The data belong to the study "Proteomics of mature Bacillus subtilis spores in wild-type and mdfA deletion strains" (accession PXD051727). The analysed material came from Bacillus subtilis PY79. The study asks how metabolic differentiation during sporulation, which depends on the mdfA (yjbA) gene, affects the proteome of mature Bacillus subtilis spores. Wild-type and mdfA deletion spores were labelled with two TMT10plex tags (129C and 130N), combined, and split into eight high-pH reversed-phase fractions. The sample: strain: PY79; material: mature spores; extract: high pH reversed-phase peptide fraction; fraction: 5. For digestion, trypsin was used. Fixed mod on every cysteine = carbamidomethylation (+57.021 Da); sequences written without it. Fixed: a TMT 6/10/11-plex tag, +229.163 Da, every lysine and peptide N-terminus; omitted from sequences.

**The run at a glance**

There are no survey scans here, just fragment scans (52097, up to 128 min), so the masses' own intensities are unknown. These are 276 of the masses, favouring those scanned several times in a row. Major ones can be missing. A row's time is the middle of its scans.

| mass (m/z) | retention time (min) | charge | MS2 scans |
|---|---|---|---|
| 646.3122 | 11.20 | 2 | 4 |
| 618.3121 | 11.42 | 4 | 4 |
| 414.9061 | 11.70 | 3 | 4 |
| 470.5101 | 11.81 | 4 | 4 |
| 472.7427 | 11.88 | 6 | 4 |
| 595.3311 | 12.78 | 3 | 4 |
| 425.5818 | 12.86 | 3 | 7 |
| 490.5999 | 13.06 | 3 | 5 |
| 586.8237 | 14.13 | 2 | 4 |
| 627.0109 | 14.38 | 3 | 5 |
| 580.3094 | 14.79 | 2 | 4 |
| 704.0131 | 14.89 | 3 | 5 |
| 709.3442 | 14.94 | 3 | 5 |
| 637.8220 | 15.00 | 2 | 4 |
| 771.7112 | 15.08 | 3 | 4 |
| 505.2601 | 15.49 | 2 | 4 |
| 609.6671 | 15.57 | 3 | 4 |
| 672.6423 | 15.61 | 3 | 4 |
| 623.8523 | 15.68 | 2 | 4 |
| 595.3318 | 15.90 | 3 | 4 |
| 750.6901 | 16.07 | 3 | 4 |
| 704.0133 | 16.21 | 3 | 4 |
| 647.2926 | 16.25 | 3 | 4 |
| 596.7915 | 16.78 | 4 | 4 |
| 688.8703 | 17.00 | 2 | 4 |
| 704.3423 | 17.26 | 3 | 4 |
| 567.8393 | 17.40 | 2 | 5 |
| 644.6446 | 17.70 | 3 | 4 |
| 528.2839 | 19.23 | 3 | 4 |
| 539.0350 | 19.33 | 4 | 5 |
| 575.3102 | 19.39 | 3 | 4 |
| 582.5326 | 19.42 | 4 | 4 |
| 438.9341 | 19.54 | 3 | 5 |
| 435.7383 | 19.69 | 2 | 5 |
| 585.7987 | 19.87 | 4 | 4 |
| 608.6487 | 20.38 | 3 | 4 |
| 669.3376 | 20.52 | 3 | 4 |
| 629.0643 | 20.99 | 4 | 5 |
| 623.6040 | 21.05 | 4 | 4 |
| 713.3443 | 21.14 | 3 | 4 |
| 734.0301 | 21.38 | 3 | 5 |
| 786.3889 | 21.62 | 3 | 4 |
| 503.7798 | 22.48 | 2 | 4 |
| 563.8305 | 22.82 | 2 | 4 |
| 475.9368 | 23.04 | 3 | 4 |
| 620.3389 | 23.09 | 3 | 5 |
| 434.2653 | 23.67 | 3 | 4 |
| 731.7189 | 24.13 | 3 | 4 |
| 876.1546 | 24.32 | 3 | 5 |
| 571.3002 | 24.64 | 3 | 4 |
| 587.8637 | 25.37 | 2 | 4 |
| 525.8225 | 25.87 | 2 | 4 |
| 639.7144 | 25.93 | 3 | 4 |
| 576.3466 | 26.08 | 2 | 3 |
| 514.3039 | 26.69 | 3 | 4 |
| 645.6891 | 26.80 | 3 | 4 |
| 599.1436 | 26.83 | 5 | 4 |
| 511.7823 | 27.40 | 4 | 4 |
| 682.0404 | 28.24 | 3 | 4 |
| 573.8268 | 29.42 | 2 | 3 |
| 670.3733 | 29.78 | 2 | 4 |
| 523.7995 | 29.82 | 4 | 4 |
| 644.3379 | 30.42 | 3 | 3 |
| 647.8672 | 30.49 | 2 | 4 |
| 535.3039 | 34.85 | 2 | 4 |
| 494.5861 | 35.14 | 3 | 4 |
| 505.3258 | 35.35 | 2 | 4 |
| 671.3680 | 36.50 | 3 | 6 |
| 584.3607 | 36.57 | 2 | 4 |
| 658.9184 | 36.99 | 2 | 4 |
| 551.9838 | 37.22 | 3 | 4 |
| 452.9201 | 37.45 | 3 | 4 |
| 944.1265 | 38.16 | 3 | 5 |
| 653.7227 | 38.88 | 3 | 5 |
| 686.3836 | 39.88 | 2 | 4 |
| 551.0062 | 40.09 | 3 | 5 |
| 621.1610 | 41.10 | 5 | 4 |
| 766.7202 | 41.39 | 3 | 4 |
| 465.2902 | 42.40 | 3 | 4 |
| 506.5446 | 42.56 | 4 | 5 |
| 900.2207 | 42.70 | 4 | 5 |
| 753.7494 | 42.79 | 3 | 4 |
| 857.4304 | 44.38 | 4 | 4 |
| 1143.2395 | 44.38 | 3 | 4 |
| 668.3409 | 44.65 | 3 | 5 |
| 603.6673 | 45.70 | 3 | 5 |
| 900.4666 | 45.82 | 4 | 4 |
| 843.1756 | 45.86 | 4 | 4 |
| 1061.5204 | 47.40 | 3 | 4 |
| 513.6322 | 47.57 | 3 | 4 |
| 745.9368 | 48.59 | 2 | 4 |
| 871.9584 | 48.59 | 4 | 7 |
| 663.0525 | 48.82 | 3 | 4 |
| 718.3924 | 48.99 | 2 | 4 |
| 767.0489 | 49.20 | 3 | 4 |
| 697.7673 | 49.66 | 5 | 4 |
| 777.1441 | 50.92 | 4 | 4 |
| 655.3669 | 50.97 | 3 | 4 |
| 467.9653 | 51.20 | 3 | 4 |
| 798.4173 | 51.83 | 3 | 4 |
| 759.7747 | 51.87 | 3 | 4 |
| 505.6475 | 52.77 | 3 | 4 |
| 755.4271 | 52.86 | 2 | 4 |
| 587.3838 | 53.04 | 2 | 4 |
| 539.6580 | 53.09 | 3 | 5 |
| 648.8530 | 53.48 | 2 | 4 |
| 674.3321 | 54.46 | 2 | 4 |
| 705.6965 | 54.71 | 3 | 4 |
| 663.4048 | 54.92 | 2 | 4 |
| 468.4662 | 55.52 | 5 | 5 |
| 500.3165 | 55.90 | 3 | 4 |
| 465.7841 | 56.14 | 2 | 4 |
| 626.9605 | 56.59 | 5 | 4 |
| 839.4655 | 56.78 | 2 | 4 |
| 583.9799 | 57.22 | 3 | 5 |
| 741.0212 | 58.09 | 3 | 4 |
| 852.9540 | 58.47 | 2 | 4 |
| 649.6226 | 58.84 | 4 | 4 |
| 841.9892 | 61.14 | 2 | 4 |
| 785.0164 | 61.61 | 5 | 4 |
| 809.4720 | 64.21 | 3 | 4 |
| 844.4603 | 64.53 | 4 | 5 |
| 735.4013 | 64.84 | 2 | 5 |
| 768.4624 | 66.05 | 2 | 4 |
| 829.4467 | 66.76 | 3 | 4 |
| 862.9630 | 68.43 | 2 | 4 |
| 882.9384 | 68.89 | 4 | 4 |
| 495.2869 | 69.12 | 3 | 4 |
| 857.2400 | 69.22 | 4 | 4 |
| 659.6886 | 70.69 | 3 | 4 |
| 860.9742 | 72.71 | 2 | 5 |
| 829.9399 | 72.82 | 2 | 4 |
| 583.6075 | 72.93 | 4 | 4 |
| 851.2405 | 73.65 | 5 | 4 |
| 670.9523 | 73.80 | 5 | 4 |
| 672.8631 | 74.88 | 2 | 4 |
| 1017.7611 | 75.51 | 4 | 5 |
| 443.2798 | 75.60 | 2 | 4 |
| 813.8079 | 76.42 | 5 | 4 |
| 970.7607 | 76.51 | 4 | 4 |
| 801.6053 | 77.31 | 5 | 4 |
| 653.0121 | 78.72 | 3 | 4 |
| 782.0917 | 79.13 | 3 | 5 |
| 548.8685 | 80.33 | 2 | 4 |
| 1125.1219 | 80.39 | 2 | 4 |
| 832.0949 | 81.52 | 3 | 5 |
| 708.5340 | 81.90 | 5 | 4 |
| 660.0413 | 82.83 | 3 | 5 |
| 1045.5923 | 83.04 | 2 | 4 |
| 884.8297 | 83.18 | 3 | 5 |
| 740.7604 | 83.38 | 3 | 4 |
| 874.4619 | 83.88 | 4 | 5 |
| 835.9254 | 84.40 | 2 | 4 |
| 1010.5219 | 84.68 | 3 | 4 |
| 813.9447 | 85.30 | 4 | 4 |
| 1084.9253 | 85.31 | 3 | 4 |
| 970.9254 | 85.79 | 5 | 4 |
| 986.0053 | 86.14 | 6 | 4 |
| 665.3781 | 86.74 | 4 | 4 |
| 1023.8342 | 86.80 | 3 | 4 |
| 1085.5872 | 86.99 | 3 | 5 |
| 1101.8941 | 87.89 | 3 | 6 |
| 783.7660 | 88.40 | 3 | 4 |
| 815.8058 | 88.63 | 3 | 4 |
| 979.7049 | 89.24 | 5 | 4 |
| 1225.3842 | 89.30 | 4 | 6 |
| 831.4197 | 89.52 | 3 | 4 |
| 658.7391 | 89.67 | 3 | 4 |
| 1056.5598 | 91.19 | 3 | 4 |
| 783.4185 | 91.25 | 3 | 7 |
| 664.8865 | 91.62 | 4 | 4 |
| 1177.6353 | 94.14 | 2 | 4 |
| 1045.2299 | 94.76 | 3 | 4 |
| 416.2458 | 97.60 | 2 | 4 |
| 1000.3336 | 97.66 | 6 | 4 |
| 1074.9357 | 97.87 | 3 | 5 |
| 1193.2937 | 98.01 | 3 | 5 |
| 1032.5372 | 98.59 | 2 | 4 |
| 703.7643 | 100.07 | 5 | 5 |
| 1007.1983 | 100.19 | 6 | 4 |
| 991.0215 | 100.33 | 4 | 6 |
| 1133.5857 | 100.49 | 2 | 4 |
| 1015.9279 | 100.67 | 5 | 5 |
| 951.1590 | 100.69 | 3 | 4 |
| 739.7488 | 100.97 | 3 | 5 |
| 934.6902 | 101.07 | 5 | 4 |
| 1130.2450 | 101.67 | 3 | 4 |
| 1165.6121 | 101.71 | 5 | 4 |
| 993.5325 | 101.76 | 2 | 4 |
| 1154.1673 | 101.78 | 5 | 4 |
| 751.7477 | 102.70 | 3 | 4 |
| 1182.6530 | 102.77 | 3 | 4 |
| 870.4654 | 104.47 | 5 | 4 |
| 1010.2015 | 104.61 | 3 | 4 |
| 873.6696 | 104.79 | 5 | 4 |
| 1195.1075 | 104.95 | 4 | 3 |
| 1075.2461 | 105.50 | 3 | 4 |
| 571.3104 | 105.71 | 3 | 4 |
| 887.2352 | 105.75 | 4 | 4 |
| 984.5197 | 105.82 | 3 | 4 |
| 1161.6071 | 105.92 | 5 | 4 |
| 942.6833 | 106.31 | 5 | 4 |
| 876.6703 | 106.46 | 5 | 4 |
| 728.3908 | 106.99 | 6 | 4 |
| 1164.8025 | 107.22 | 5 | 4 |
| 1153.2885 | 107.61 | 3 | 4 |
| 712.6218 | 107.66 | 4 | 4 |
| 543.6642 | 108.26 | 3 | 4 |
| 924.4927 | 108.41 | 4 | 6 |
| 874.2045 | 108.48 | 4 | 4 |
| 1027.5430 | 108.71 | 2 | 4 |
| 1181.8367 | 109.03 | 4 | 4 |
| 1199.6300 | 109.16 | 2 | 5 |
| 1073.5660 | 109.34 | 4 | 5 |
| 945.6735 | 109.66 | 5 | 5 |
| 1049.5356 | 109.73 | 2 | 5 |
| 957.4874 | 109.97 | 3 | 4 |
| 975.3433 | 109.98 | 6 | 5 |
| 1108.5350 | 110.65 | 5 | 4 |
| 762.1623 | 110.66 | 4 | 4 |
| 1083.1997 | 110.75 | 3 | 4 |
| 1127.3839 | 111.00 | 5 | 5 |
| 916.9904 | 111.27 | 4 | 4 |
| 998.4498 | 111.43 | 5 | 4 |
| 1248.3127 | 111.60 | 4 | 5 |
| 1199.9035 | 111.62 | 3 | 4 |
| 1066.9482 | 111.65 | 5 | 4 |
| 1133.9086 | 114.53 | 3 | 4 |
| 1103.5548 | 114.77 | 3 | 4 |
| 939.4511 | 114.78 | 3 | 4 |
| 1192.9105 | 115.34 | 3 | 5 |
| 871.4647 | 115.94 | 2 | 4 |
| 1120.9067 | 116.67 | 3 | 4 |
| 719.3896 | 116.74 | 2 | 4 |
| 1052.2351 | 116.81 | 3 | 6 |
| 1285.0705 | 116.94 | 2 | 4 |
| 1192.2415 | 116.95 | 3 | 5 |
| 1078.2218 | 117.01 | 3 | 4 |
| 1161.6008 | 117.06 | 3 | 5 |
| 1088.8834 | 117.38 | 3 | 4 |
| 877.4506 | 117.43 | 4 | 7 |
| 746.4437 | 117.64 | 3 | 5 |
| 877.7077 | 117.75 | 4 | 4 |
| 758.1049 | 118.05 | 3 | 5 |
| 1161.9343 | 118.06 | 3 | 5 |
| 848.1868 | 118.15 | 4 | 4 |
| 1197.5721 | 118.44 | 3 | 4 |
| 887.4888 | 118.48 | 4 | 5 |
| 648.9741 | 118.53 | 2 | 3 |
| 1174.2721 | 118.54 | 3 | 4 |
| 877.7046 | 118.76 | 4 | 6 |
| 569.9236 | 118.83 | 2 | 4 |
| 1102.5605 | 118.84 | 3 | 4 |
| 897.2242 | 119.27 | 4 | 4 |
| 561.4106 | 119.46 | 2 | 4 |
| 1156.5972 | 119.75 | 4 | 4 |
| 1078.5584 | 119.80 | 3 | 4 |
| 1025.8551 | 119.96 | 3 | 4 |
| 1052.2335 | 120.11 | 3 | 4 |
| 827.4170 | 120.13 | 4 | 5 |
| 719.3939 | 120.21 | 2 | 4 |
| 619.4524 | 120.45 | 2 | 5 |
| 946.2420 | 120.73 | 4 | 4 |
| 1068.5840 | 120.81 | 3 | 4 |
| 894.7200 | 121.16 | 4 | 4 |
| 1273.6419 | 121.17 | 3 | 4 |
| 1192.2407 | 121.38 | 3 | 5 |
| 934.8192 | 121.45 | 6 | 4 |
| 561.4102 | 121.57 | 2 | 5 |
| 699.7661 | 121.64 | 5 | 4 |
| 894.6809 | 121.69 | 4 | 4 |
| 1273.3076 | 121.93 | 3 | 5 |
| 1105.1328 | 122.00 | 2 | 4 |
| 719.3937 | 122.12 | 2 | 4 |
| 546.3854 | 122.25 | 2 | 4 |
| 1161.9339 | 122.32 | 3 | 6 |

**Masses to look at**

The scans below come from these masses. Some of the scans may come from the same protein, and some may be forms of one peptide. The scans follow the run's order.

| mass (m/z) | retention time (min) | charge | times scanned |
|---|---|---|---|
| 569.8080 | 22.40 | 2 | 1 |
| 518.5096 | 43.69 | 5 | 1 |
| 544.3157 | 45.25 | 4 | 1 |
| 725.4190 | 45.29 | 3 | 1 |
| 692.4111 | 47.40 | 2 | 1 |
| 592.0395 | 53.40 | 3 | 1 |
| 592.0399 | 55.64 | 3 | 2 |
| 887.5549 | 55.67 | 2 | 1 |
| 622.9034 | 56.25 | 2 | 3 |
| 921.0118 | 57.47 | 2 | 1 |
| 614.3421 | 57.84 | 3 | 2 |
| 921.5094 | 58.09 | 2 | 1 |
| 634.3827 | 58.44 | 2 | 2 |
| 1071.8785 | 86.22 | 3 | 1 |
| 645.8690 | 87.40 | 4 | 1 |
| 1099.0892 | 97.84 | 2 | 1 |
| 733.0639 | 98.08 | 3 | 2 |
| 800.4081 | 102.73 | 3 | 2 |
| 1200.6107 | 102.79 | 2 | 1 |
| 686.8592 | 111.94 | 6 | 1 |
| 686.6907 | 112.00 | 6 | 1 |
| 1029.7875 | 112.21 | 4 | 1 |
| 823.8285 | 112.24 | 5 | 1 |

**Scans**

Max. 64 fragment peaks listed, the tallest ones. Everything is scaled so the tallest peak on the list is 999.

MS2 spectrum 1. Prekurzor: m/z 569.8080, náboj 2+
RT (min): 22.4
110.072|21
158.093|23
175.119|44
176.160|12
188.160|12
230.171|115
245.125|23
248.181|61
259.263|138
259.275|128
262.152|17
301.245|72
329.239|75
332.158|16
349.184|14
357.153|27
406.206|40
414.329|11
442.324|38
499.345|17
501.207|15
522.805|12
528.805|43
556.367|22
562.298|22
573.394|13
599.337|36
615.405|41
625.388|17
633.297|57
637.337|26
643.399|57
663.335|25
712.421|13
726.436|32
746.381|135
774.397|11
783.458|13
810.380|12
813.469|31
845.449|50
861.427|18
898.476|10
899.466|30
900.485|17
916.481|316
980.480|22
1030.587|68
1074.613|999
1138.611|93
Fragment ions:
m/z 158.093: y1-NH3
m/z 175.119: y1
m/z 230.171: whole tag
m/z 245.125: y2-NH3
m/z 262.152: y2
m/z 301.245: a1
m/z 329.239: b1
m/z 332.158: y3-NH3
m/z 349.184: y3
m/z 414.329: a2
m/z 442.324: b2
m/z 499.345: b3
m/z 556.367: b4
m/z 615.405: a5
m/z 625.388: b5-H2O
m/z 633.297: y7-CH4SO
m/z 643.399: b5
m/z 726.436: b6-CH4SO
m/z 746.381: y8-CH4SO
m/z 810.380: y8
m/z 813.469: b7-CH4SO
m/z 1138.611: precursor
Match: VLGGSM[Oxidation]SSR (prob. 90%)

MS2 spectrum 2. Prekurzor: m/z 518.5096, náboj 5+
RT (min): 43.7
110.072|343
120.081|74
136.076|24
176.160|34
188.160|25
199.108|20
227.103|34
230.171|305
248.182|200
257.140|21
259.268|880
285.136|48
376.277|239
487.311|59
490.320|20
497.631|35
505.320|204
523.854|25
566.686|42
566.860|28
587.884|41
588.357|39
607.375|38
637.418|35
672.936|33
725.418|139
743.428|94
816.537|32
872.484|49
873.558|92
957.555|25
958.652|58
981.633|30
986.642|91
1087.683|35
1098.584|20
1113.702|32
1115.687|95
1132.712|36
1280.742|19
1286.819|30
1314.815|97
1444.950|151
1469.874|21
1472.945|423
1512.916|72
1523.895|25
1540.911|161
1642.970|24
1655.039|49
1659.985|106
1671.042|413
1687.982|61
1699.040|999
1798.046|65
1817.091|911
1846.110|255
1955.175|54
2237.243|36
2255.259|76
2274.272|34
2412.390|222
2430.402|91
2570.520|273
Fragment ions:
m/z 110.072: immonium H
m/z 120.081: immonium F
m/z 230.171: whole tag
m/z 376.277: y1
m/z 487.311: y2-H2O
m/z 505.320: y2
m/z 588.357: y3-H2O
m/z 725.418: y4-H2O
m/z 743.428: y4
m/z 816.537: b4
m/z 872.484: y5-H2O
m/z 873.558: b5
m/z 958.652: a6
m/z 986.642: b6
m/z 1098.584: y7-H2O
m/z 1115.687: b7
m/z 1444.950: a8
m/z 1472.945: b8
m/z 1671.042: a10
m/z 1699.040: b10
m/z 1846.110: b11
Match: GKATGLEKPEFHTEK (prob. 99%)

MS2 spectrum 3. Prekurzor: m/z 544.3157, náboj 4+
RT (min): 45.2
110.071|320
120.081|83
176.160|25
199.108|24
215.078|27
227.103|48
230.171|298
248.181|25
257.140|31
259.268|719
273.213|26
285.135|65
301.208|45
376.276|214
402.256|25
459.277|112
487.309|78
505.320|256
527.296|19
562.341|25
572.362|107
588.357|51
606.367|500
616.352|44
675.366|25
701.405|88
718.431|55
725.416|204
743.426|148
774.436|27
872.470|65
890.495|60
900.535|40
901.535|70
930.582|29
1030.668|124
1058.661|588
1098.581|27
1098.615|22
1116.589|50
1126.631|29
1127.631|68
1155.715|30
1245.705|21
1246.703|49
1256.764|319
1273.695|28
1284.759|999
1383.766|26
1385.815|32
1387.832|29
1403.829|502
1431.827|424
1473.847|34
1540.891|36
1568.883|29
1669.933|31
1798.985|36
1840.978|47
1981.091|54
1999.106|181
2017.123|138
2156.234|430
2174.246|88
Relative to scan 2, this peptide measures about 414.28 Da lighter. Shared peaks include scan 2's y1, y2 and y4. Shifted by that mass: scan 2's b4 to 402.256 (b2 here), b5 to 459.277 (b3 here), b6 to 572.362 (b4 here), b7 to 701.405 (b5 here), b8 to 1058.661 (b6 here).
Fragment ions:
m/z 110.071: immonium H
m/z 120.081: immonium F
m/z 199.108: internal PE-CO
m/z 227.103: internal PE
m/z 230.171: whole tag
m/z 257.140: internal FH-CO
m/z 273.213: a1
m/z 285.135: internal FH
m/z 301.208: b1
m/z 376.276: y1
m/z 402.256: b2
m/z 459.277: b3
m/z 487.309: y2-H2O
m/z 505.320: y2
m/z 572.362: b4
m/z 588.357: y3-H2O
m/z 606.367: y3
m/z 701.405: b5
m/z 725.416: y4-H2O
m/z 743.426: y4
m/z 890.495: y5
m/z 1030.668: a6
m/z 1058.661: b6
m/z 1098.581: y7-H2O
m/z 1116.589: y7
m/z 1155.715: b7
m/z 1256.764: a8
m/z 1284.759: b8
m/z 1403.829: a9
m/z 1431.827: b9
m/z 1473.847: y8
m/z 1540.891: a10
m/z 1568.883: b10
m/z 1669.933: b11
m/z 1798.985: b12
m/z 2174.246: precursor
Match: ATGLEKPEFHTEK (prob. 99%)

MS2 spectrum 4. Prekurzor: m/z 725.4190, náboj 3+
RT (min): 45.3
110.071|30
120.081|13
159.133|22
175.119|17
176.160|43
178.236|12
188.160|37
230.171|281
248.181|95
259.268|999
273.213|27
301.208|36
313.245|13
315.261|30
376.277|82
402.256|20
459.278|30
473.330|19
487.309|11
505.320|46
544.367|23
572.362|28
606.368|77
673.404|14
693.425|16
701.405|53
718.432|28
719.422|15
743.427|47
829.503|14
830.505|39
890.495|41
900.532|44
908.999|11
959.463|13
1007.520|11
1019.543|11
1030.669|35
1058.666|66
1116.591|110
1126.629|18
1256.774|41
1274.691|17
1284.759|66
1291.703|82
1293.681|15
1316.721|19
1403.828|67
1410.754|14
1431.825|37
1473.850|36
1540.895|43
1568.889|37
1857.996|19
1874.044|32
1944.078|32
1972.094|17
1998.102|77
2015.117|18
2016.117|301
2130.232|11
The same neutral mass as scan 3, at another charge and at about the same time. Recurring here: scan 3's b10, y1, y2, y3, y4, y5, y7 and y8.
Fragment ions:
m/z 110.071: immonium H
m/z 120.081: immonium F
m/z 230.171: whole tag
m/z 273.213: a1
m/z 301.208: b1
m/z 376.277: y1
m/z 402.256: b2
m/z 459.278: b3
m/z 487.309: y2-H2O
m/z 505.320: y2
m/z 544.367: a4
m/z 572.362: b4
m/z 606.368: y3
m/z 701.405: b5
m/z 719.422: precursor-H2O+++
m/z 743.427: y4
m/z 890.495: y5
m/z 1019.543: y6
m/z 1030.669: a6
m/z 1058.666: b6
m/z 1116.591: y7
m/z 1256.774: a8
m/z 1284.759: b8
m/z 1403.828: a9
m/z 1431.825: b9
m/z 1473.850: y8
m/z 1540.895: a10
m/z 1568.889: b10
m/z 1874.044: y12
Match: ATGLEKPEFHTEK (prob. 99%)

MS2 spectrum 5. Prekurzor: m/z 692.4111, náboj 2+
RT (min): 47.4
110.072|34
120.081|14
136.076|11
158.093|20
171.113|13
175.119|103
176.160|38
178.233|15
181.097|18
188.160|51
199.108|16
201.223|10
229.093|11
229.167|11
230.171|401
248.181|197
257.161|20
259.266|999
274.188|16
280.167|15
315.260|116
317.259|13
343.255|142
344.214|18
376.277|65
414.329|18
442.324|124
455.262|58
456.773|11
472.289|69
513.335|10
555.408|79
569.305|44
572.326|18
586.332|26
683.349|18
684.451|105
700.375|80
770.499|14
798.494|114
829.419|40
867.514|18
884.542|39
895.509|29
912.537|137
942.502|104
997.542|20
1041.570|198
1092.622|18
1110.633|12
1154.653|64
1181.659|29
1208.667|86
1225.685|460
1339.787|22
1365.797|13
Fragment ions:
m/z 158.093: y1-NH3
m/z 175.119: y1
m/z 230.171: whole tag
m/z 257.161: y2-NH3
m/z 274.188: y2
m/z 315.260: a1
m/z 343.255: b1
m/z 414.329: a2
m/z 442.324: b2
m/z 455.262: y4-NH3
m/z 472.289: y4
m/z 555.408: b3
m/z 569.305: y5-NH3
m/z 586.332: y5
m/z 683.349: y6-NH3
m/z 684.451: b4
m/z 700.375: y6
m/z 770.499: a5
m/z 798.494: b5
m/z 829.419: y7
m/z 884.542: a6
m/z 895.509: b6-NH3
m/z 912.537: b6
m/z 942.502: y8
m/z 1041.570: y9
m/z 1092.622: b8-H2O
m/z 1110.633: b8
Match: IVLENNPTVR (prob. 99%)

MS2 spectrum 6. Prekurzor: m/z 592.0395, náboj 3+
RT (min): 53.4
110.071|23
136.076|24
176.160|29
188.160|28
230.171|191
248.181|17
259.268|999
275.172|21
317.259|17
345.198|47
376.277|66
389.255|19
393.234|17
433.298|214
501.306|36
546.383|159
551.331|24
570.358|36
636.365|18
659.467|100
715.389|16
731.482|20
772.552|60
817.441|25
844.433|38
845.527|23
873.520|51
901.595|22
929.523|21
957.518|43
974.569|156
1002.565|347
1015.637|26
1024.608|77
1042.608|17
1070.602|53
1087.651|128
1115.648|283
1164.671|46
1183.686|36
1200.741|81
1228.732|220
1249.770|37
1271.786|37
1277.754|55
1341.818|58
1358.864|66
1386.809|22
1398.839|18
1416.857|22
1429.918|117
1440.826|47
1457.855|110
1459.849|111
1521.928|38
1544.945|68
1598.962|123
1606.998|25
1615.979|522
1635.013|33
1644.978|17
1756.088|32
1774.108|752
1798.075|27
Fragment ions:
m/z 230.171: whole tag
m/z 345.198: b1
m/z 376.277: y1
m/z 433.298: y2
m/z 546.383: y3
m/z 659.467: y4
m/z 731.482: a3
m/z 772.552: y5
m/z 845.527: a4
m/z 873.520: b4
m/z 901.595: y6
m/z 974.569: a5
m/z 1002.565: b5
m/z 1015.637: y7
m/z 1087.651: a6
m/z 1115.648: b6
m/z 1200.741: a7
m/z 1228.732: b7
m/z 1341.818: b8
m/z 1398.839: b9
m/z 1429.918: y9
m/z 1774.108: precursor
Match: N[Deamidated]GKNELLLGK (prob. 99%)

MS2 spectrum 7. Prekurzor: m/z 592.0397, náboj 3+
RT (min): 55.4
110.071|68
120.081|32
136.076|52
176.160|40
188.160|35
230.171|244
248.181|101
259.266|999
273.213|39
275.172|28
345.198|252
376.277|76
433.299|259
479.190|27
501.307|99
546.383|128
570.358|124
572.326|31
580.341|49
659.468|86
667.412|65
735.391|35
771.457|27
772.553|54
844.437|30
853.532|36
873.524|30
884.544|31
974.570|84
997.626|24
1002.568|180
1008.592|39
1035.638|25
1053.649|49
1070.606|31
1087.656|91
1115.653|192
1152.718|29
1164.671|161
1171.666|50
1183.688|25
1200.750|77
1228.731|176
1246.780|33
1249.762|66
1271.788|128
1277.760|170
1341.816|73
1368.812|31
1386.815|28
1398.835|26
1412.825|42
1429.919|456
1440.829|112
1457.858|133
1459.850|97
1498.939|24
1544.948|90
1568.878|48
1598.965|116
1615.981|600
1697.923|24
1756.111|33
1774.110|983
The same precursor as scan 6, but 2 min later. Shared peaks include that scan's b8, b9, y1, y2, y3, y4, y5 and y9.
Fragment ions:
m/z 230.171: whole tag
m/z 345.198: b1
m/z 376.277: y1
m/z 433.299: y2
m/z 546.383: y3
m/z 659.468: y4
m/z 772.553: y5
m/z 873.524: b4
m/z 974.570: a5
m/z 997.626: y7-H2O
m/z 1002.568: b5
m/z 1087.656: a6
m/z 1115.653: b6
m/z 1228.731: b7
m/z 1341.816: b8
m/z 1398.835: b9
m/z 1429.919: y9
m/z 1774.110: precursor
Match: N[Deamidated]GKNELLLGK (prob. 99%)

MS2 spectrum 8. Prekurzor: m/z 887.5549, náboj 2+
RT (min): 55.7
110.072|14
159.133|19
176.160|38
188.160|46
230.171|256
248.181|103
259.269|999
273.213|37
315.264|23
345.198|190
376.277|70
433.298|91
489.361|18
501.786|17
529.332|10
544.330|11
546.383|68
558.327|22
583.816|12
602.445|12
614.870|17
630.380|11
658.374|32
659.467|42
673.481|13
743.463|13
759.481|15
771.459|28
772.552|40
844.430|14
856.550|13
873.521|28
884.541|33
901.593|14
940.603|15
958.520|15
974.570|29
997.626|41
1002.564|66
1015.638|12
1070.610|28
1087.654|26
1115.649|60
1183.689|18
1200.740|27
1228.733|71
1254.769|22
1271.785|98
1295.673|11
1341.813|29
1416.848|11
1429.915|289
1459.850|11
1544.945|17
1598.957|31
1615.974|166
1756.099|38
Same neutral mass as scan 6, at another charge, but 2 min later. The peaks in common include scan 6's y1, y2, y3, y4, y5, y6, y7 and y9.
Fragment ions:
m/z 230.171: whole tag
m/z 345.198: b1
m/z 376.277: y1
m/z 433.298: y2
m/z 501.786: b5++
m/z 529.332: internal GKN
m/z 546.383: y3
m/z 558.327: b6++
m/z 614.870: b7++
m/z 658.374: internal GKNE
m/z 659.467: y4
m/z 759.481: b3
m/z 772.552: y5
m/z 873.521: b4
m/z 901.593: y6
m/z 974.570: a5
m/z 997.626: y7-H2O
m/z 1002.564: b5
m/z 1015.638: y7
m/z 1087.654: a6
m/z 1115.649: b6
m/z 1200.740: a7
m/z 1228.733: b7
m/z 1341.813: b8
m/z 1429.915: y9
Match: N[Deamidated]GKNELLLGK (prob. 99%)

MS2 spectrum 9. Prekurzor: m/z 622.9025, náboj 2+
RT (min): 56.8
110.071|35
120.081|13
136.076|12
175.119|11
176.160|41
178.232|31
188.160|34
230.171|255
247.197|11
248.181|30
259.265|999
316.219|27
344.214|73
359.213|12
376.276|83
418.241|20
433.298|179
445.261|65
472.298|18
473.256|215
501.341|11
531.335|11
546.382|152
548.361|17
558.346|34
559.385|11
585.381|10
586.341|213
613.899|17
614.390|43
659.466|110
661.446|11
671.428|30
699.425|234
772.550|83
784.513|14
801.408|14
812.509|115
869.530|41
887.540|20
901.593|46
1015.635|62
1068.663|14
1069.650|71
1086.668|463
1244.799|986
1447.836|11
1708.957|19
Relative to scan 8, this peptide measures about 529.30 Da lighter. Recurring here: scan 8's y1, y2, y3, y4, y5 and y6. Shifted by that mass: that scan's b4 to 344.214 (b1 here), b5 to 473.256 (b2 here), b6 to 586.341 (b3 here), b7 to 699.425 (b4 here), b8 to 812.509 (b5 here).
Fragment ions:
m/z 230.171: whole tag
m/z 316.219: a1
m/z 344.214: b1
m/z 376.276: y1
m/z 433.298: y2
m/z 445.261: a2
m/z 473.256: b2
m/z 546.382: y3
m/z 558.346: a3
m/z 586.341: b3
m/z 613.899: precursor-H2O++
m/z 614.390: precursor-NH3++
m/z 659.466: y4
m/z 671.428: a4
m/z 699.425: b4
m/z 772.550: y5
m/z 784.513: a5
m/z 812.509: b5
m/z 869.530: b6
m/z 901.593: y6
m/z 1244.799: precursor
Match: NELLLGK (prob. 99%)

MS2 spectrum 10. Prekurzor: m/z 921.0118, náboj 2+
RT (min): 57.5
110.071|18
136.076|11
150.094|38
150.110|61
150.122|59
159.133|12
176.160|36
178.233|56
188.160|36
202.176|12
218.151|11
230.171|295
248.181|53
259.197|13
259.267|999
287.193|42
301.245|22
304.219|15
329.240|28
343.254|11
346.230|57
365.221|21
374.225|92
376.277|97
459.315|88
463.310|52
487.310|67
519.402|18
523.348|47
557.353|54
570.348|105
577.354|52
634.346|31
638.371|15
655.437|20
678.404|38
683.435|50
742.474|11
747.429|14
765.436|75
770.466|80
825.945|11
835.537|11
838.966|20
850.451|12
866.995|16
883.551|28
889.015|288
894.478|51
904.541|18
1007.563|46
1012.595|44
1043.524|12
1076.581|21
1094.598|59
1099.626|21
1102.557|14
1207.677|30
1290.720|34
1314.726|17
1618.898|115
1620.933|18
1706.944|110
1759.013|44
Fragment ions:
m/z 230.171: whole tag
m/z 259.197: a1
m/z 287.193: b1
m/z 346.230: a2
m/z 374.225: b2
m/z 376.277: y1
m/z 459.315: a3
m/z 463.310: y2
m/z 487.310: b3
m/z 570.348: b4-CH4SO
m/z 577.354: y3
m/z 634.346: b4
m/z 678.404: y4
m/z 683.435: b5-CH4SO
m/z 747.429: b5
m/z 765.436: y5
m/z 770.466: b6-CH4SO
m/z 883.551: b7-CH4SO
m/z 889.015: precursor-CH4SO++
m/z 894.478: y6
m/z 1007.563: y7
m/z 1012.595: b8-CH4SO
m/z 1094.598: y8
m/z 1099.626: b9-CH4SO
m/z 1207.677: y9
m/z 1290.720: y10-CH4SO
m/z 1314.726: b11-CH4SO
Match: GSLM[Oxidation]LSLESTNSK (prob. 99%)

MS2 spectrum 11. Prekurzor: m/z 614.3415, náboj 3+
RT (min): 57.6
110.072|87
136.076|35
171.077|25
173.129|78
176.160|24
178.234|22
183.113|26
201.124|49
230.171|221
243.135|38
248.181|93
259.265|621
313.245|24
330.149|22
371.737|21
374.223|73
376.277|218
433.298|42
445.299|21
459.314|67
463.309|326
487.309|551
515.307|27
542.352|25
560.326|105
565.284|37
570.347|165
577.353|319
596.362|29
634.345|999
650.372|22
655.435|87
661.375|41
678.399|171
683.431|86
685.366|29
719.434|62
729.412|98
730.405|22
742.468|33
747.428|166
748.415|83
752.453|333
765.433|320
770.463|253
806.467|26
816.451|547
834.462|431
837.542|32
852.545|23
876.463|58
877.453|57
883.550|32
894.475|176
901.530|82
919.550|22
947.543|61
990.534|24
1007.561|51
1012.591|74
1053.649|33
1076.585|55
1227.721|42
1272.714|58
Same neutral mass as scan 10, in a different charge state and at about the same time. Recurring here: that scan's b5, y1, y2, y3, y4, y5, y6 and y7.
Fragment ions:
m/z 173.129: internal SL-CO
m/z 183.113: internal SL-H2O
m/z 201.124: internal SL
m/z 230.171: whole tag
m/z 243.135: internal LE
m/z 374.223: b2
m/z 376.277: y1
m/z 445.299: y2-H2O
m/z 459.314: a3
m/z 463.309: y2
m/z 487.309: b3
m/z 560.326: y3-NH3
m/z 570.347: b4-CH4SO
m/z 577.353: y3
m/z 634.345: b4
m/z 661.375: y4-NH3
m/z 678.399: y4
m/z 683.431: b5-CH4SO
m/z 719.434: a5
m/z 729.412: b5-H2O
m/z 747.428: b5
m/z 765.433: y5
m/z 770.463: b6-CH4SO
m/z 806.467: a6
m/z 816.451: b6-H2O
m/z 834.462: b6
m/z 876.463: y6-H2O
m/z 877.453: y6-NH3
m/z 883.550: b7-CH4SO
m/z 894.475: y6
m/z 919.550: a7
m/z 947.543: b7
m/z 990.534: y7-NH3
m/z 1007.561: y7
m/z 1012.591: b8-CH4SO
m/z 1076.585: b8
Match: GSLM[Oxidation]LSLESTNSK (prob. 99%)

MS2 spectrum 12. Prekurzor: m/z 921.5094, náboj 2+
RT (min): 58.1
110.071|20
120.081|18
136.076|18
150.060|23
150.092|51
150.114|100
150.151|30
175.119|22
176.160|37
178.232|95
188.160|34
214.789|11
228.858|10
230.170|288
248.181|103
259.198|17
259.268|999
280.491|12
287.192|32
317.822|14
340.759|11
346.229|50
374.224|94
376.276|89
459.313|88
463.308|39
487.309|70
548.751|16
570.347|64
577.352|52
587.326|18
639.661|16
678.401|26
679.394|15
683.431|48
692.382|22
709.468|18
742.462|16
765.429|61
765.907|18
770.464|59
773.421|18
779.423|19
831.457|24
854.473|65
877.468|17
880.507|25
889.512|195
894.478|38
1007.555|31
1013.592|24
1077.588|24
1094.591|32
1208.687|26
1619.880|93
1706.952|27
Fragment ions:
m/z 230.170: whole tag
m/z 259.198: a1
m/z 287.192: b1
m/z 346.229: a2
m/z 374.224: b2
m/z 376.276: y1
m/z 459.313: a3
m/z 463.308: y2
m/z 487.309: b3
m/z 570.347: b4-CH4SO
m/z 577.352: y3
m/z 678.401: y4
m/z 683.431: b5-CH4SO
m/z 765.429: y5
m/z 770.464: b6-CH4SO
m/z 894.478: y6
m/z 1007.555: y7
m/z 1094.591: y8
Match: GSLM[Oxidation]LSLESTNSK picked at isotope +1 (prob. 99%)

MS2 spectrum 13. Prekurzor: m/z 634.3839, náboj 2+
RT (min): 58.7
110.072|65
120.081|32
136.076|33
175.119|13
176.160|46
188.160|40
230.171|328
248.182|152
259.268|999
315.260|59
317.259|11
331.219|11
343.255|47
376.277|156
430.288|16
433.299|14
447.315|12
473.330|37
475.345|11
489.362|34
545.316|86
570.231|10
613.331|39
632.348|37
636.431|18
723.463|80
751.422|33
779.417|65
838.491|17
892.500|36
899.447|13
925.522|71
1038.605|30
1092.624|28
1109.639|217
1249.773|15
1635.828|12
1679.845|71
Fragment ions:
m/z 120.081: immonium F
m/z 230.171: whole tag
m/z 315.260: a1
m/z 343.255: b1
m/z 376.277: y1
m/z 430.288: b2
m/z 489.362: y2
m/z 545.316: b3
m/z 632.348: b4
m/z 636.431: y3
m/z 723.463: y4
m/z 751.422: a5
m/z 779.417: b5
m/z 838.491: y5
m/z 892.500: b6
m/z 925.522: y6
Match: ISDSFIK (prob. 99%)

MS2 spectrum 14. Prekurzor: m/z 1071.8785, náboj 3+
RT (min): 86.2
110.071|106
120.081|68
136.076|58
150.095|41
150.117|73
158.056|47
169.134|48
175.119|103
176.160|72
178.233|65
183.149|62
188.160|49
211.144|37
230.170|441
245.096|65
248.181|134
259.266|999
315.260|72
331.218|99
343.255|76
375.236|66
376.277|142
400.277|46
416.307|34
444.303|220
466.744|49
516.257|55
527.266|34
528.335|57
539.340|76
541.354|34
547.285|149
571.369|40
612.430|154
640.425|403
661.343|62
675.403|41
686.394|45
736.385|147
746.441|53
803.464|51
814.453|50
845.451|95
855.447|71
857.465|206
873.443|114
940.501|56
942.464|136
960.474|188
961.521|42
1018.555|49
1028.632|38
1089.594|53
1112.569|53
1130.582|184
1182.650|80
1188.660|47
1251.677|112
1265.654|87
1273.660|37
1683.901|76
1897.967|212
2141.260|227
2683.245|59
Fragment ions:
m/z 110.071: immonium H
m/z 120.081: immonium F
m/z 136.076: immonium Y
m/z 175.119: y1
m/z 230.170: whole tag
m/z 375.236: y3
m/z 547.285: y5
m/z 736.385: b5
m/z 845.451: a6
m/z 873.443: b6
m/z 942.464: b7-H2O
m/z 960.474: b7
m/z 1112.569: b9-H2O
m/z 1130.582: b9
Match: ATYGNHSLGYPILGTEETLASFNGDSLR picked at isotope +1 (prob. 65%); else ATYGNHSLGYPILGTEETLASFN[Deamidated]GDSLR (prob. 25%)
Deamidation and a 13C precursor both add about 1 Da.

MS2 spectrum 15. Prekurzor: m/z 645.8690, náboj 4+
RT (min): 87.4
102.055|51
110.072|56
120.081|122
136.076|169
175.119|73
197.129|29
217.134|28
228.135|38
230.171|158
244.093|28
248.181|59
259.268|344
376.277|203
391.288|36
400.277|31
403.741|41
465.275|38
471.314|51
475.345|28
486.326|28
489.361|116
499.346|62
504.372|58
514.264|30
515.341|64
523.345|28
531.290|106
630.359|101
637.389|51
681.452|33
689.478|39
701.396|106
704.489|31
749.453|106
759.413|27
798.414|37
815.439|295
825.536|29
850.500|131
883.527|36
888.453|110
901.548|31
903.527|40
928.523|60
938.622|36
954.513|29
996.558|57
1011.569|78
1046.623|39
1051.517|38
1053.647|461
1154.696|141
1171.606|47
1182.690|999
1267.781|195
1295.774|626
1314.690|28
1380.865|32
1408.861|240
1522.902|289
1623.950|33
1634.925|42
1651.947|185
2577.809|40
Fragment ions:
m/z 102.055: immonium E
m/z 110.072: immonium H
m/z 175.119: y1
m/z 228.135: internal IN
m/z 230.171: whole tag
m/z 244.093: internal NE
m/z 514.264: y4-NH3
m/z 531.290: y4
m/z 630.359: y5
m/z 701.396: y6
m/z 798.414: y7-NH3
m/z 815.439: y7
m/z 825.536: b3
m/z 928.523: y8
m/z 938.622: b4
m/z 1053.647: b5
m/z 1154.696: a6
m/z 1171.606: y10
m/z 1182.690: b6
m/z 1267.781: a7
m/z 1295.774: b7
m/z 1380.865: a8
m/z 1408.861: b8
m/z 1522.902: b9
m/z 1623.950: a10
m/z 1634.925: b10-NH3
m/z 1651.947: b10
Match: HKTLDEIINELNAVNLER picked at isotope +1 (prob. 99%)

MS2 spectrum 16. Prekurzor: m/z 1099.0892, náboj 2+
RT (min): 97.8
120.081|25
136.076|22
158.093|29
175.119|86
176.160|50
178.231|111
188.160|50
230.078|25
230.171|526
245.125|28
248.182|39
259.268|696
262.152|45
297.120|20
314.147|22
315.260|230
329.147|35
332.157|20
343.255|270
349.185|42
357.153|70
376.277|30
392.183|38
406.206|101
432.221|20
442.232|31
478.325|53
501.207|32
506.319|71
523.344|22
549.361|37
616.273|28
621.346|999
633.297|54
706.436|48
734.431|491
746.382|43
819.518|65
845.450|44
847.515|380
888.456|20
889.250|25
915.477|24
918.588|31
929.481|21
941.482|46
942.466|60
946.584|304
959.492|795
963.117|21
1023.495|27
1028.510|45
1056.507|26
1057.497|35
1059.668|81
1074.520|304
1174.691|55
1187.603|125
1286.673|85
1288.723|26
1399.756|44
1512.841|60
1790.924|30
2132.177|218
Relative to scan 1, this peptide measures about 1058.56 Da heavier. Shared peaks include that scan's y1, y2 and y3.
Fragment ions:
m/z 136.076: immonium Y
m/z 158.093: y1-NH3
m/z 175.119: y1
m/z 230.078: internal N[Deamidated]N
m/z 230.171: whole tag
m/z 245.125: y2-NH3
m/z 262.152: y2
m/z 315.260: a1
m/z 329.147: internal N[Deamidated]NV
m/z 332.157: y3-NH3
m/z 343.255: b1
m/z 349.185: y3
m/z 392.183: internal YDL
m/z 432.221: y4-CH4SO
m/z 442.232: internal VLN[Deamidated]N
m/z 478.325: a2
m/z 506.319: b2
m/z 621.346: b3
m/z 633.297: y7-CH4SO
m/z 706.436: a4
m/z 734.431: b4
m/z 746.382: y8-CH4SO
m/z 819.518: a5
m/z 845.450: y9-CH4SO
m/z 847.515: b5
m/z 918.588: a6
m/z 946.584: b6
m/z 959.492: y10-CH4SO
m/z 1023.495: y10
m/z 1059.668: b7
m/z 1074.520: y11-CH4SO
m/z 1174.691: b8
m/z 1187.603: y12-CH4SO
m/z 1286.673: y13-CH4SO
m/z 1399.756: y14-CH4SO
m/z 1512.841: y15-CH4SO
m/z 1790.924: y17-CH4SO
Match: IYDLIVLN[Deamidated]NVLGGSM[Oxidation]SSR (prob. 99%)

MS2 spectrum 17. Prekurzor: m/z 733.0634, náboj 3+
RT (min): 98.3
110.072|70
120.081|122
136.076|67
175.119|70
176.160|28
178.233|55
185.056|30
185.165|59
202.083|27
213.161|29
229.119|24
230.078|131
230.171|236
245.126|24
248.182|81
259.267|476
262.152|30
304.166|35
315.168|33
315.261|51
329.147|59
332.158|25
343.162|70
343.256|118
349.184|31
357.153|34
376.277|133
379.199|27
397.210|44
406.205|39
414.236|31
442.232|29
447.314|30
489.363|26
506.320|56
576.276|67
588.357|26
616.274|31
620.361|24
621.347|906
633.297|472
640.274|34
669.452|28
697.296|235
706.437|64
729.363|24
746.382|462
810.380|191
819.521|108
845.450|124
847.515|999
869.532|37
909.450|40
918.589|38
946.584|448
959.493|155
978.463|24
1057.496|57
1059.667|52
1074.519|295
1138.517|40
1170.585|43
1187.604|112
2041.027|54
Fragment ions:
m/z 136.076: immonium Y
m/z 175.119: y1
m/z 185.165: internal IV-CO
m/z 202.083: internal GGS
m/z 213.161: internal IV
m/z 229.119: internal DL
m/z 230.078: internal NN[Deamidated]
m/z 230.171: whole tag
m/z 245.126: y2-NH3
m/z 262.152: y2
m/z 315.168: internal LGGS
m/z 315.261: a1
m/z 329.147: internal NN[Deamidated]V
m/z 332.158: y3-NH3
m/z 343.162: internal LNN[Deamidated]
m/z 343.256: b1
m/z 349.184: y3
m/z 442.232: internal VLNN[Deamidated]
m/z 506.320: b2
m/z 576.276: y6-CH4SO
m/z 621.347: b3
m/z 633.297: y7-CH4SO
m/z 640.274: y6
m/z 697.296: y7
m/z 746.382: y8-CH4SO
m/z 810.380: y8
m/z 819.521: a5
m/z 845.450: y9-CH4SO
m/z 847.515: b5
m/z 909.450: y9
m/z 918.589: a6
m/z 946.584: b6
m/z 1059.667: b7
m/z 1074.519: y11-CH4SO
m/z 1138.517: y11
m/z 1187.604: y12-CH4SO
Match: IYDLIVLNN[Deamidated]VLGGSM[Oxidation]SSR (prob. 50%); else IYDLIVLN[Deamidated]NVLGGSM[Oxidation]SSR (prob. 50%)
Localization is not certain.

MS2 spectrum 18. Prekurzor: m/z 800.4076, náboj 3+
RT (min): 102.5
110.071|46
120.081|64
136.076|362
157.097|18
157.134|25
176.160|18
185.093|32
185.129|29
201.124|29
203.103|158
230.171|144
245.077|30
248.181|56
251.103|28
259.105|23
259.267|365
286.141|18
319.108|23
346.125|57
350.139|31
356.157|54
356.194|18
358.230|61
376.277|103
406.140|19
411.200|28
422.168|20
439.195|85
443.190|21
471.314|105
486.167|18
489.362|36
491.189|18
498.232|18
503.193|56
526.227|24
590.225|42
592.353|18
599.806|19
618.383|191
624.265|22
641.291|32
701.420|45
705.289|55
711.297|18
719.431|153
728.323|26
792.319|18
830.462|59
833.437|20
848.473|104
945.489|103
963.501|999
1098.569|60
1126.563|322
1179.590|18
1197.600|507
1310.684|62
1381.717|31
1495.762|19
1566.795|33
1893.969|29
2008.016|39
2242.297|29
Fragment ions:
m/z 120.081: immonium F
m/z 136.076: immonium Y
m/z 157.134: internal AL-CO
m/z 185.093: y2-H2O
m/z 185.129: internal AL
m/z 201.124: internal IS
m/z 203.103: y2
m/z 230.171: whole tag
m/z 245.077: internal ED
m/z 259.105: internal SGN
m/z 286.141: y3-CH4SO
m/z 319.108: internal GNM[Oxidation]
m/z 346.125: internal TED
m/z 350.139: y3
m/z 356.157: internal PSGN
m/z 358.230: b1
m/z 406.140: internal SGNM[Oxidation]
m/z 471.314: b2
m/z 503.193: y5-H2O
m/z 590.225: y6-H2O
m/z 618.383: b3
m/z 641.291: y7-CH4SO
m/z 701.420: b4-H2O
m/z 705.289: y7
m/z 719.431: b4
m/z 728.323: y8-CH4SO
m/z 792.319: y8
m/z 830.462: b5-H2O
m/z 848.473: b5
m/z 945.489: b6-H2O
m/z 963.501: b6
m/z 1098.569: a7
m/z 1126.563: b7
m/z 1179.590: b8-H2O
m/z 1197.600: b8
m/z 1310.684: b9
m/z 1381.717: b10
Match: QLFTEDYALALISPSGNM[Oxidation]PS (prob. 99%)

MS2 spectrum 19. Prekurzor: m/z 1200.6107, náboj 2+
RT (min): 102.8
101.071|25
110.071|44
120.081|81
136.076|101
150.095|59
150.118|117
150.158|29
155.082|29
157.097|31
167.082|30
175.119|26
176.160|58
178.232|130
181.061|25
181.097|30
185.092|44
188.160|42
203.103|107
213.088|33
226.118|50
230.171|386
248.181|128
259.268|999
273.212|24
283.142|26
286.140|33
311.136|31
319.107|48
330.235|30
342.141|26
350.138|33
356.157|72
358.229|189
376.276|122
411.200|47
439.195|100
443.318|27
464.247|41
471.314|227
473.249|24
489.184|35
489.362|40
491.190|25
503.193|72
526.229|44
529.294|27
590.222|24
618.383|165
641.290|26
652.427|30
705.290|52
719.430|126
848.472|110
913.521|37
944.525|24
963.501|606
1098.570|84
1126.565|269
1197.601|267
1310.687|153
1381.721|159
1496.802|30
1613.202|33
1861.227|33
Fragment ions:
m/z 101.071: immonium Q
m/z 120.081: immonium F
m/z 136.076: immonium Y
m/z 185.092: y2-H2O
m/z 203.103: y2
m/z 230.171: whole tag
m/z 286.140: y3-CH4SO
m/z 319.107: internal GNM[Oxidation]
m/z 330.235: a1
m/z 350.138: y3
m/z 356.157: internal PSGN
m/z 358.229: b1
m/z 443.318: a2
m/z 471.314: b2
m/z 503.193: y5-H2O
m/z 590.222: y6-H2O
m/z 618.383: b3
m/z 641.290: y7-CH4SO
m/z 705.290: y7
m/z 719.430: b4
m/z 848.472: b5
m/z 963.501: b6
m/z 1098.570: a7
m/z 1126.565: b7
m/z 1197.601: b8
m/z 1310.687: b9
m/z 1381.721: b10
Match: QLFTEDYALALISPSGNM[Oxidation]PS picked at isotope +1 (prob. 99%)

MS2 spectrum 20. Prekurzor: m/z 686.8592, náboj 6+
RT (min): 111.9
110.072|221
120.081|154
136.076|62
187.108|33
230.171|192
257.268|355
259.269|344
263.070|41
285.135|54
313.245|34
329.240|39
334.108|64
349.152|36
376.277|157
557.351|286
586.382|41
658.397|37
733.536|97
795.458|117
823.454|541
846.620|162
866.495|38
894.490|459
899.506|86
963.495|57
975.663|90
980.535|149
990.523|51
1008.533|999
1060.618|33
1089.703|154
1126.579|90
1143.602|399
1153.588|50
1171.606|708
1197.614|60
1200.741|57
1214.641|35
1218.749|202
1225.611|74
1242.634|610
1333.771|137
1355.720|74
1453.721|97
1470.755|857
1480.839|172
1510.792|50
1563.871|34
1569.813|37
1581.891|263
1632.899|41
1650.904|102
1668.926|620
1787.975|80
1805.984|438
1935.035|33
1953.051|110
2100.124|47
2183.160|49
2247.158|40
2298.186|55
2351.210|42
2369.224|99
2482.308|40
Fragment ions:
m/z 110.072: immonium H
m/z 120.081: immonium F
m/z 136.076: immonium Y
m/z 230.171: whole tag
m/z 263.070: internal DM[Oxidation]
m/z 285.135: internal FH
m/z 329.240: b1
m/z 334.108: internal ADM[Oxidation]
m/z 349.152: internal ANY
m/z 376.277: y1
m/z 557.351: b3
m/z 733.536: y2
m/z 795.458: a5
m/z 823.454: b5
m/z 846.620: y3
m/z 866.495: a6
m/z 894.490: b6
m/z 975.663: y4
m/z 980.535: a7
m/z 990.523: b7-H2O
m/z 1008.533: b7
m/z 1089.703: y5
m/z 1143.602: a8
m/z 1153.588: b8-H2O
m/z 1171.606: b8
m/z 1200.741: y6-H2O
m/z 1214.641: a9
m/z 1218.749: y6
m/z 1225.611: b9-NH3
m/z 1242.634: b9
m/z 1333.771: y7
m/z 1355.720: b10
m/z 1453.721: b11-NH3
m/z 1470.755: b11
m/z 1480.839: y8
m/z 1563.871: y9-H2O
m/z 1569.813: b12
m/z 1581.891: y9
m/z 1650.904: y10-H2O
m/z 1668.926: y10
m/z 1787.975: y11-H2O
m/z 1805.984: y11
m/z 1935.035: y12-H2O
m/z 1953.051: y12
m/z 2100.124: y13
m/z 2183.160: y14-CH4SO
m/z 2247.158: y14
m/z 2298.186: y15-CH4SO
m/z 2369.224: y16-CH4SO
m/z 2482.308: y17-CH4SO
Match: VLDEHANYALDVLADM[Oxidation]FFHSTFDENELKK picked at isotope +1 (prob. 99%)

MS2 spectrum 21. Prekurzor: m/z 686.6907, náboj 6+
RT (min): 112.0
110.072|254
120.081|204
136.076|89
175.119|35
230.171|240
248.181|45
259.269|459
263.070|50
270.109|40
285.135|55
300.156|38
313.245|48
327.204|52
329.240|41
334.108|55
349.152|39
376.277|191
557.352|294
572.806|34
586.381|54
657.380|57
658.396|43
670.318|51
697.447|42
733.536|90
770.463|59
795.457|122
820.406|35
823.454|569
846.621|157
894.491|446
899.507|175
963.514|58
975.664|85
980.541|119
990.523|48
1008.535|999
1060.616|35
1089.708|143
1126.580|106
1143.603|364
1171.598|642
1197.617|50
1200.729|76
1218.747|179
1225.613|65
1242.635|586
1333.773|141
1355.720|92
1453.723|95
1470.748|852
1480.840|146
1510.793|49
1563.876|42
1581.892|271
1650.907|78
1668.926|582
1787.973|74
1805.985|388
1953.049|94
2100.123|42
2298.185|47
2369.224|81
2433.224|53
Fragment ions:
m/z 110.072: immonium H
m/z 120.081: immonium F
m/z 136.076: immonium Y
m/z 230.171: whole tag
m/z 263.070: internal DM[Oxidation]
m/z 285.135: internal FH
m/z 300.156: internal ALD
m/z 329.240: b1
m/z 334.108: internal ADM[Oxidation]
m/z 349.152: internal ANY
m/z 376.277: y1
m/z 557.352: b3
m/z 733.536: y2
m/z 795.457: a5
m/z 823.454: b5
m/z 846.621: y3
m/z 894.491: b6
m/z 975.664: y4
m/z 980.541: a7
m/z 990.523: b7-H2O
m/z 1008.535: b7
m/z 1089.708: y5
m/z 1143.603: a8
m/z 1171.598: b8
m/z 1200.729: y6-H2O
m/z 1218.747: y6
m/z 1225.613: b9-NH3
m/z 1242.635: b9
m/z 1333.773: y7
m/z 1355.720: b10
m/z 1453.723: b11-NH3
m/z 1470.748: b11
m/z 1480.840: y8
m/z 1563.876: y9-H2O
m/z 1581.892: y9
m/z 1650.907: y10-H2O
m/z 1668.926: y10
m/z 1787.973: y11-H2O
m/z 1805.985: y11
m/z 1953.049: y12
m/z 2100.123: y13
m/z 2298.185: y15-CH4SO
m/z 2369.224: y16-CH4SO
m/z 2433.224: y16
Match: VLDEHANYALDVLADM[Oxidation]FFHSTFDENELKK (prob. 99%)

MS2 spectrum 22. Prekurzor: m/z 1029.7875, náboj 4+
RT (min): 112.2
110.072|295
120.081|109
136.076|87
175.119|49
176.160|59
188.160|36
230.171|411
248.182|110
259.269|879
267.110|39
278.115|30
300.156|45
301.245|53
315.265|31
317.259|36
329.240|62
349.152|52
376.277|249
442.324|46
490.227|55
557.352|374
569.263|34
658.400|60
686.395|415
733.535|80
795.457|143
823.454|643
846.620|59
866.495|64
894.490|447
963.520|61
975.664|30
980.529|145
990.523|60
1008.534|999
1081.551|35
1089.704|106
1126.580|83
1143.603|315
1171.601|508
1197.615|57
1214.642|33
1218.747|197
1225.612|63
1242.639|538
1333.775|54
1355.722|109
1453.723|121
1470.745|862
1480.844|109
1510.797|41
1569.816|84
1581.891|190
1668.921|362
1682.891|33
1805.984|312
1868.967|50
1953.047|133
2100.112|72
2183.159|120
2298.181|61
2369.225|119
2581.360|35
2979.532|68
Fragment ions:
m/z 110.072: immonium H
m/z 120.081: immonium F
m/z 136.076: immonium Y
m/z 230.171: whole tag
m/z 267.110: internal EH
m/z 278.115: internal NY
m/z 300.156: internal ALD
m/z 301.245: a1
m/z 329.240: b1
m/z 349.152: internal ANY
m/z 376.277: y1
m/z 442.324: b2
m/z 557.352: b3
m/z 658.400: a4
m/z 686.395: b4
m/z 733.535: y2
m/z 795.457: a5
m/z 823.454: b5
m/z 846.620: y3
m/z 866.495: a6
m/z 894.490: b6
m/z 975.664: y4
m/z 990.523: b7-H2O
m/z 1008.534: b7
m/z 1089.704: y5
m/z 1143.603: a8
m/z 1171.601: b8
m/z 1214.642: a9
m/z 1218.747: y6
m/z 1225.612: b9-NH3
m/z 1242.639: b9
m/z 1333.775: y7
m/z 1355.722: b10
m/z 1453.723: b11-NH3
m/z 1470.745: b11
m/z 1480.844: y8
m/z 1569.816: b12
m/z 1581.891: y9
m/z 1668.921: y10
m/z 1682.891: b13
m/z 1805.984: y11
m/z 1868.967: b15
m/z 1953.047: y12
m/z 2100.112: y13
m/z 2183.159: y14-CH4SO
m/z 2298.181: y15-CH4SO
m/z 2369.225: y16-CH4SO
Match: VLDEHANYALDVLADM[Oxidation]FFHSTFDENELKK picked at isotope +1 (prob. 99%)

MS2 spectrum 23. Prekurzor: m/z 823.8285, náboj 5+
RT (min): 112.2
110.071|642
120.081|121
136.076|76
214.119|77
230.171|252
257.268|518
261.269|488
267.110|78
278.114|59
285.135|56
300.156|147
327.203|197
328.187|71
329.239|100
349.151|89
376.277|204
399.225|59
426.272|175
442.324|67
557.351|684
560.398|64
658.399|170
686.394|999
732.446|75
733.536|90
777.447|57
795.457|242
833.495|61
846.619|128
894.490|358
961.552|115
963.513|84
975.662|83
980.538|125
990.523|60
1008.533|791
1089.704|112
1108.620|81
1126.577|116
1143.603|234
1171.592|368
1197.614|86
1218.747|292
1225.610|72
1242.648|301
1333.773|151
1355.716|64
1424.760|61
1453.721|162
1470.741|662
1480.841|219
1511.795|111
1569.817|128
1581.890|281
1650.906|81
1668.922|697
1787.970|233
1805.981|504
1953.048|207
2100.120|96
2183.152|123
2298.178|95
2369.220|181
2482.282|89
Same neutral mass as scan 21, in a different charge state and at about the same time. The peaks in common include scan 21's y6, y7, y8, y9, y10, y11, y12 and y13.
Fragment ions:
m/z 110.071: immonium H
m/z 120.081: immonium F
m/z 136.076: immonium Y
m/z 230.171: whole tag
m/z 267.110: internal EH
m/z 278.114: internal NY
m/z 285.135: internal FH
m/z 300.156: internal ALD
m/z 328.187: internal LDV
m/z 329.239: b1
m/z 349.151: internal ANY
m/z 376.277: y1
m/z 399.225: internal ALDV
m/z 442.324: b2
m/z 557.351: b3
m/z 658.399: a4
m/z 686.394: b4
m/z 733.536: y2
m/z 846.619: y3
m/z 894.490: b6
m/z 975.662: y4
m/z 980.538: a7
m/z 990.523: b7-H2O
m/z 1008.533: b7
m/z 1089.704: y5
m/z 1143.603: a8
m/z 1171.592: b8
m/z 1218.747: y6
m/z 1225.610: b9-NH3
m/z 1333.773: y7
m/z 1355.716: b10
m/z 1453.721: b11-NH3
m/z 1470.741: b11
m/z 1480.841: y8
m/z 1569.817: b12
m/z 1581.890: y9
m/z 1650.906: y10-H2O
m/z 1668.922: y10
m/z 1787.970: y11-H2O
m/z 1805.981: y11
m/z 1953.048: y12
m/z 2100.120: y13
m/z 2183.152: y14-CH4SO
m/z 2298.178: y15-CH4SO
m/z 2369.220: y16-CH4SO
Match: VLDEHANYALDVLADM[Oxidation]FFHSTFDENELKK (prob. 99%)

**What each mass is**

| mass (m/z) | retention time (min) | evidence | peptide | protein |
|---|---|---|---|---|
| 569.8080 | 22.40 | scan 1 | VLGGSM[Oxidation]SSR | ymxG |
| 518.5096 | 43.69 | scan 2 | GKATGLEKPEFHTEK | ymxG |
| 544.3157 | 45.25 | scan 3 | ATGLEKPEFHTEK | ymxG |
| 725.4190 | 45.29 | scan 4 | ATGLEKPEFHTEK | ymxG |
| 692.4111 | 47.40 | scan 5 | IVLENNPTVR | ymxG |
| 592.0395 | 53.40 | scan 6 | N[Deamidated]GKNELLLGK | ymxG |
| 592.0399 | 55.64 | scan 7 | N[Deamidated]GKNELLLGK | ymxG |
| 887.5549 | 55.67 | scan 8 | N[Deamidated]GKNELLLGK | ymxG |
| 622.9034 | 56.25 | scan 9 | NELLLGK | ymxG |
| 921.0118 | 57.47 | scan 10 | GSLM[Oxidation]LSLESTNSK | ymxG |
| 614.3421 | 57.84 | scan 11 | GSLM[Oxidation]LSLESTNSK | ymxG |
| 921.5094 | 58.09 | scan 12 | GSLM[Oxidation]LSLESTNSK picked at isotope +1 | ymxG |
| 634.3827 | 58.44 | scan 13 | ISDSFIK | ymxG |
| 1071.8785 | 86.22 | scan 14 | ATYGNHSLGYPILGTEETLASFNGDSLR picked at isotope +1 (uncertain) | ymxG |
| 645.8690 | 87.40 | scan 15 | HKTLDEIINELNAVNLER picked at isotope +1 | ymxG |
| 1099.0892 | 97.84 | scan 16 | IYDLIVLN[Deamidated]NVLGGSM[Oxidation]SSR | ymxG |
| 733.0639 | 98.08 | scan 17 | IYDLIVLNN[Deamidated]VLGGSM[Oxidation]SSR (site uncertain) | ymxG |
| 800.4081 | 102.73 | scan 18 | QLFTEDYALALISPSGNM[Oxidation]PS | ymxG |
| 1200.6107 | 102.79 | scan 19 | QLFTEDYALALISPSGNM[Oxidation]PS picked at isotope +1 | ymxG |
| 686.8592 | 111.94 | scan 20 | VLDEHANYALDVLADM[Oxidation]FFHSTFDENELKK picked at isotope +1 | ymxG |
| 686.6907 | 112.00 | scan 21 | VLDEHANYALDVLADM[Oxidation]FFHSTFDENELKK | ymxG |
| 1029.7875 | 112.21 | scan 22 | VLDEHANYALDVLADM[Oxidation]FFHSTFDENELKK picked at isotope +1 | ymxG |
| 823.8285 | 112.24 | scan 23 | VLDEHANYALDVLADM[Oxidation]FFHSTFDENELKK | ymxG |

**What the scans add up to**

- Scans 1, 2, 3, 4, 5, 6, 7, 8, 9, 10, 11, 12, 13, 14, 15, 16, 17, 18, 19, 20, 21, 22 and 23: 13 peptides of Uncharacterized zinc protease YmxG (ymxG, Q04805). These scans cover residues 13-22, 90-118, 145-172, 192-198, 211-225, 251-268, 340-352, 356-383 and 390-409 of its 409 residues.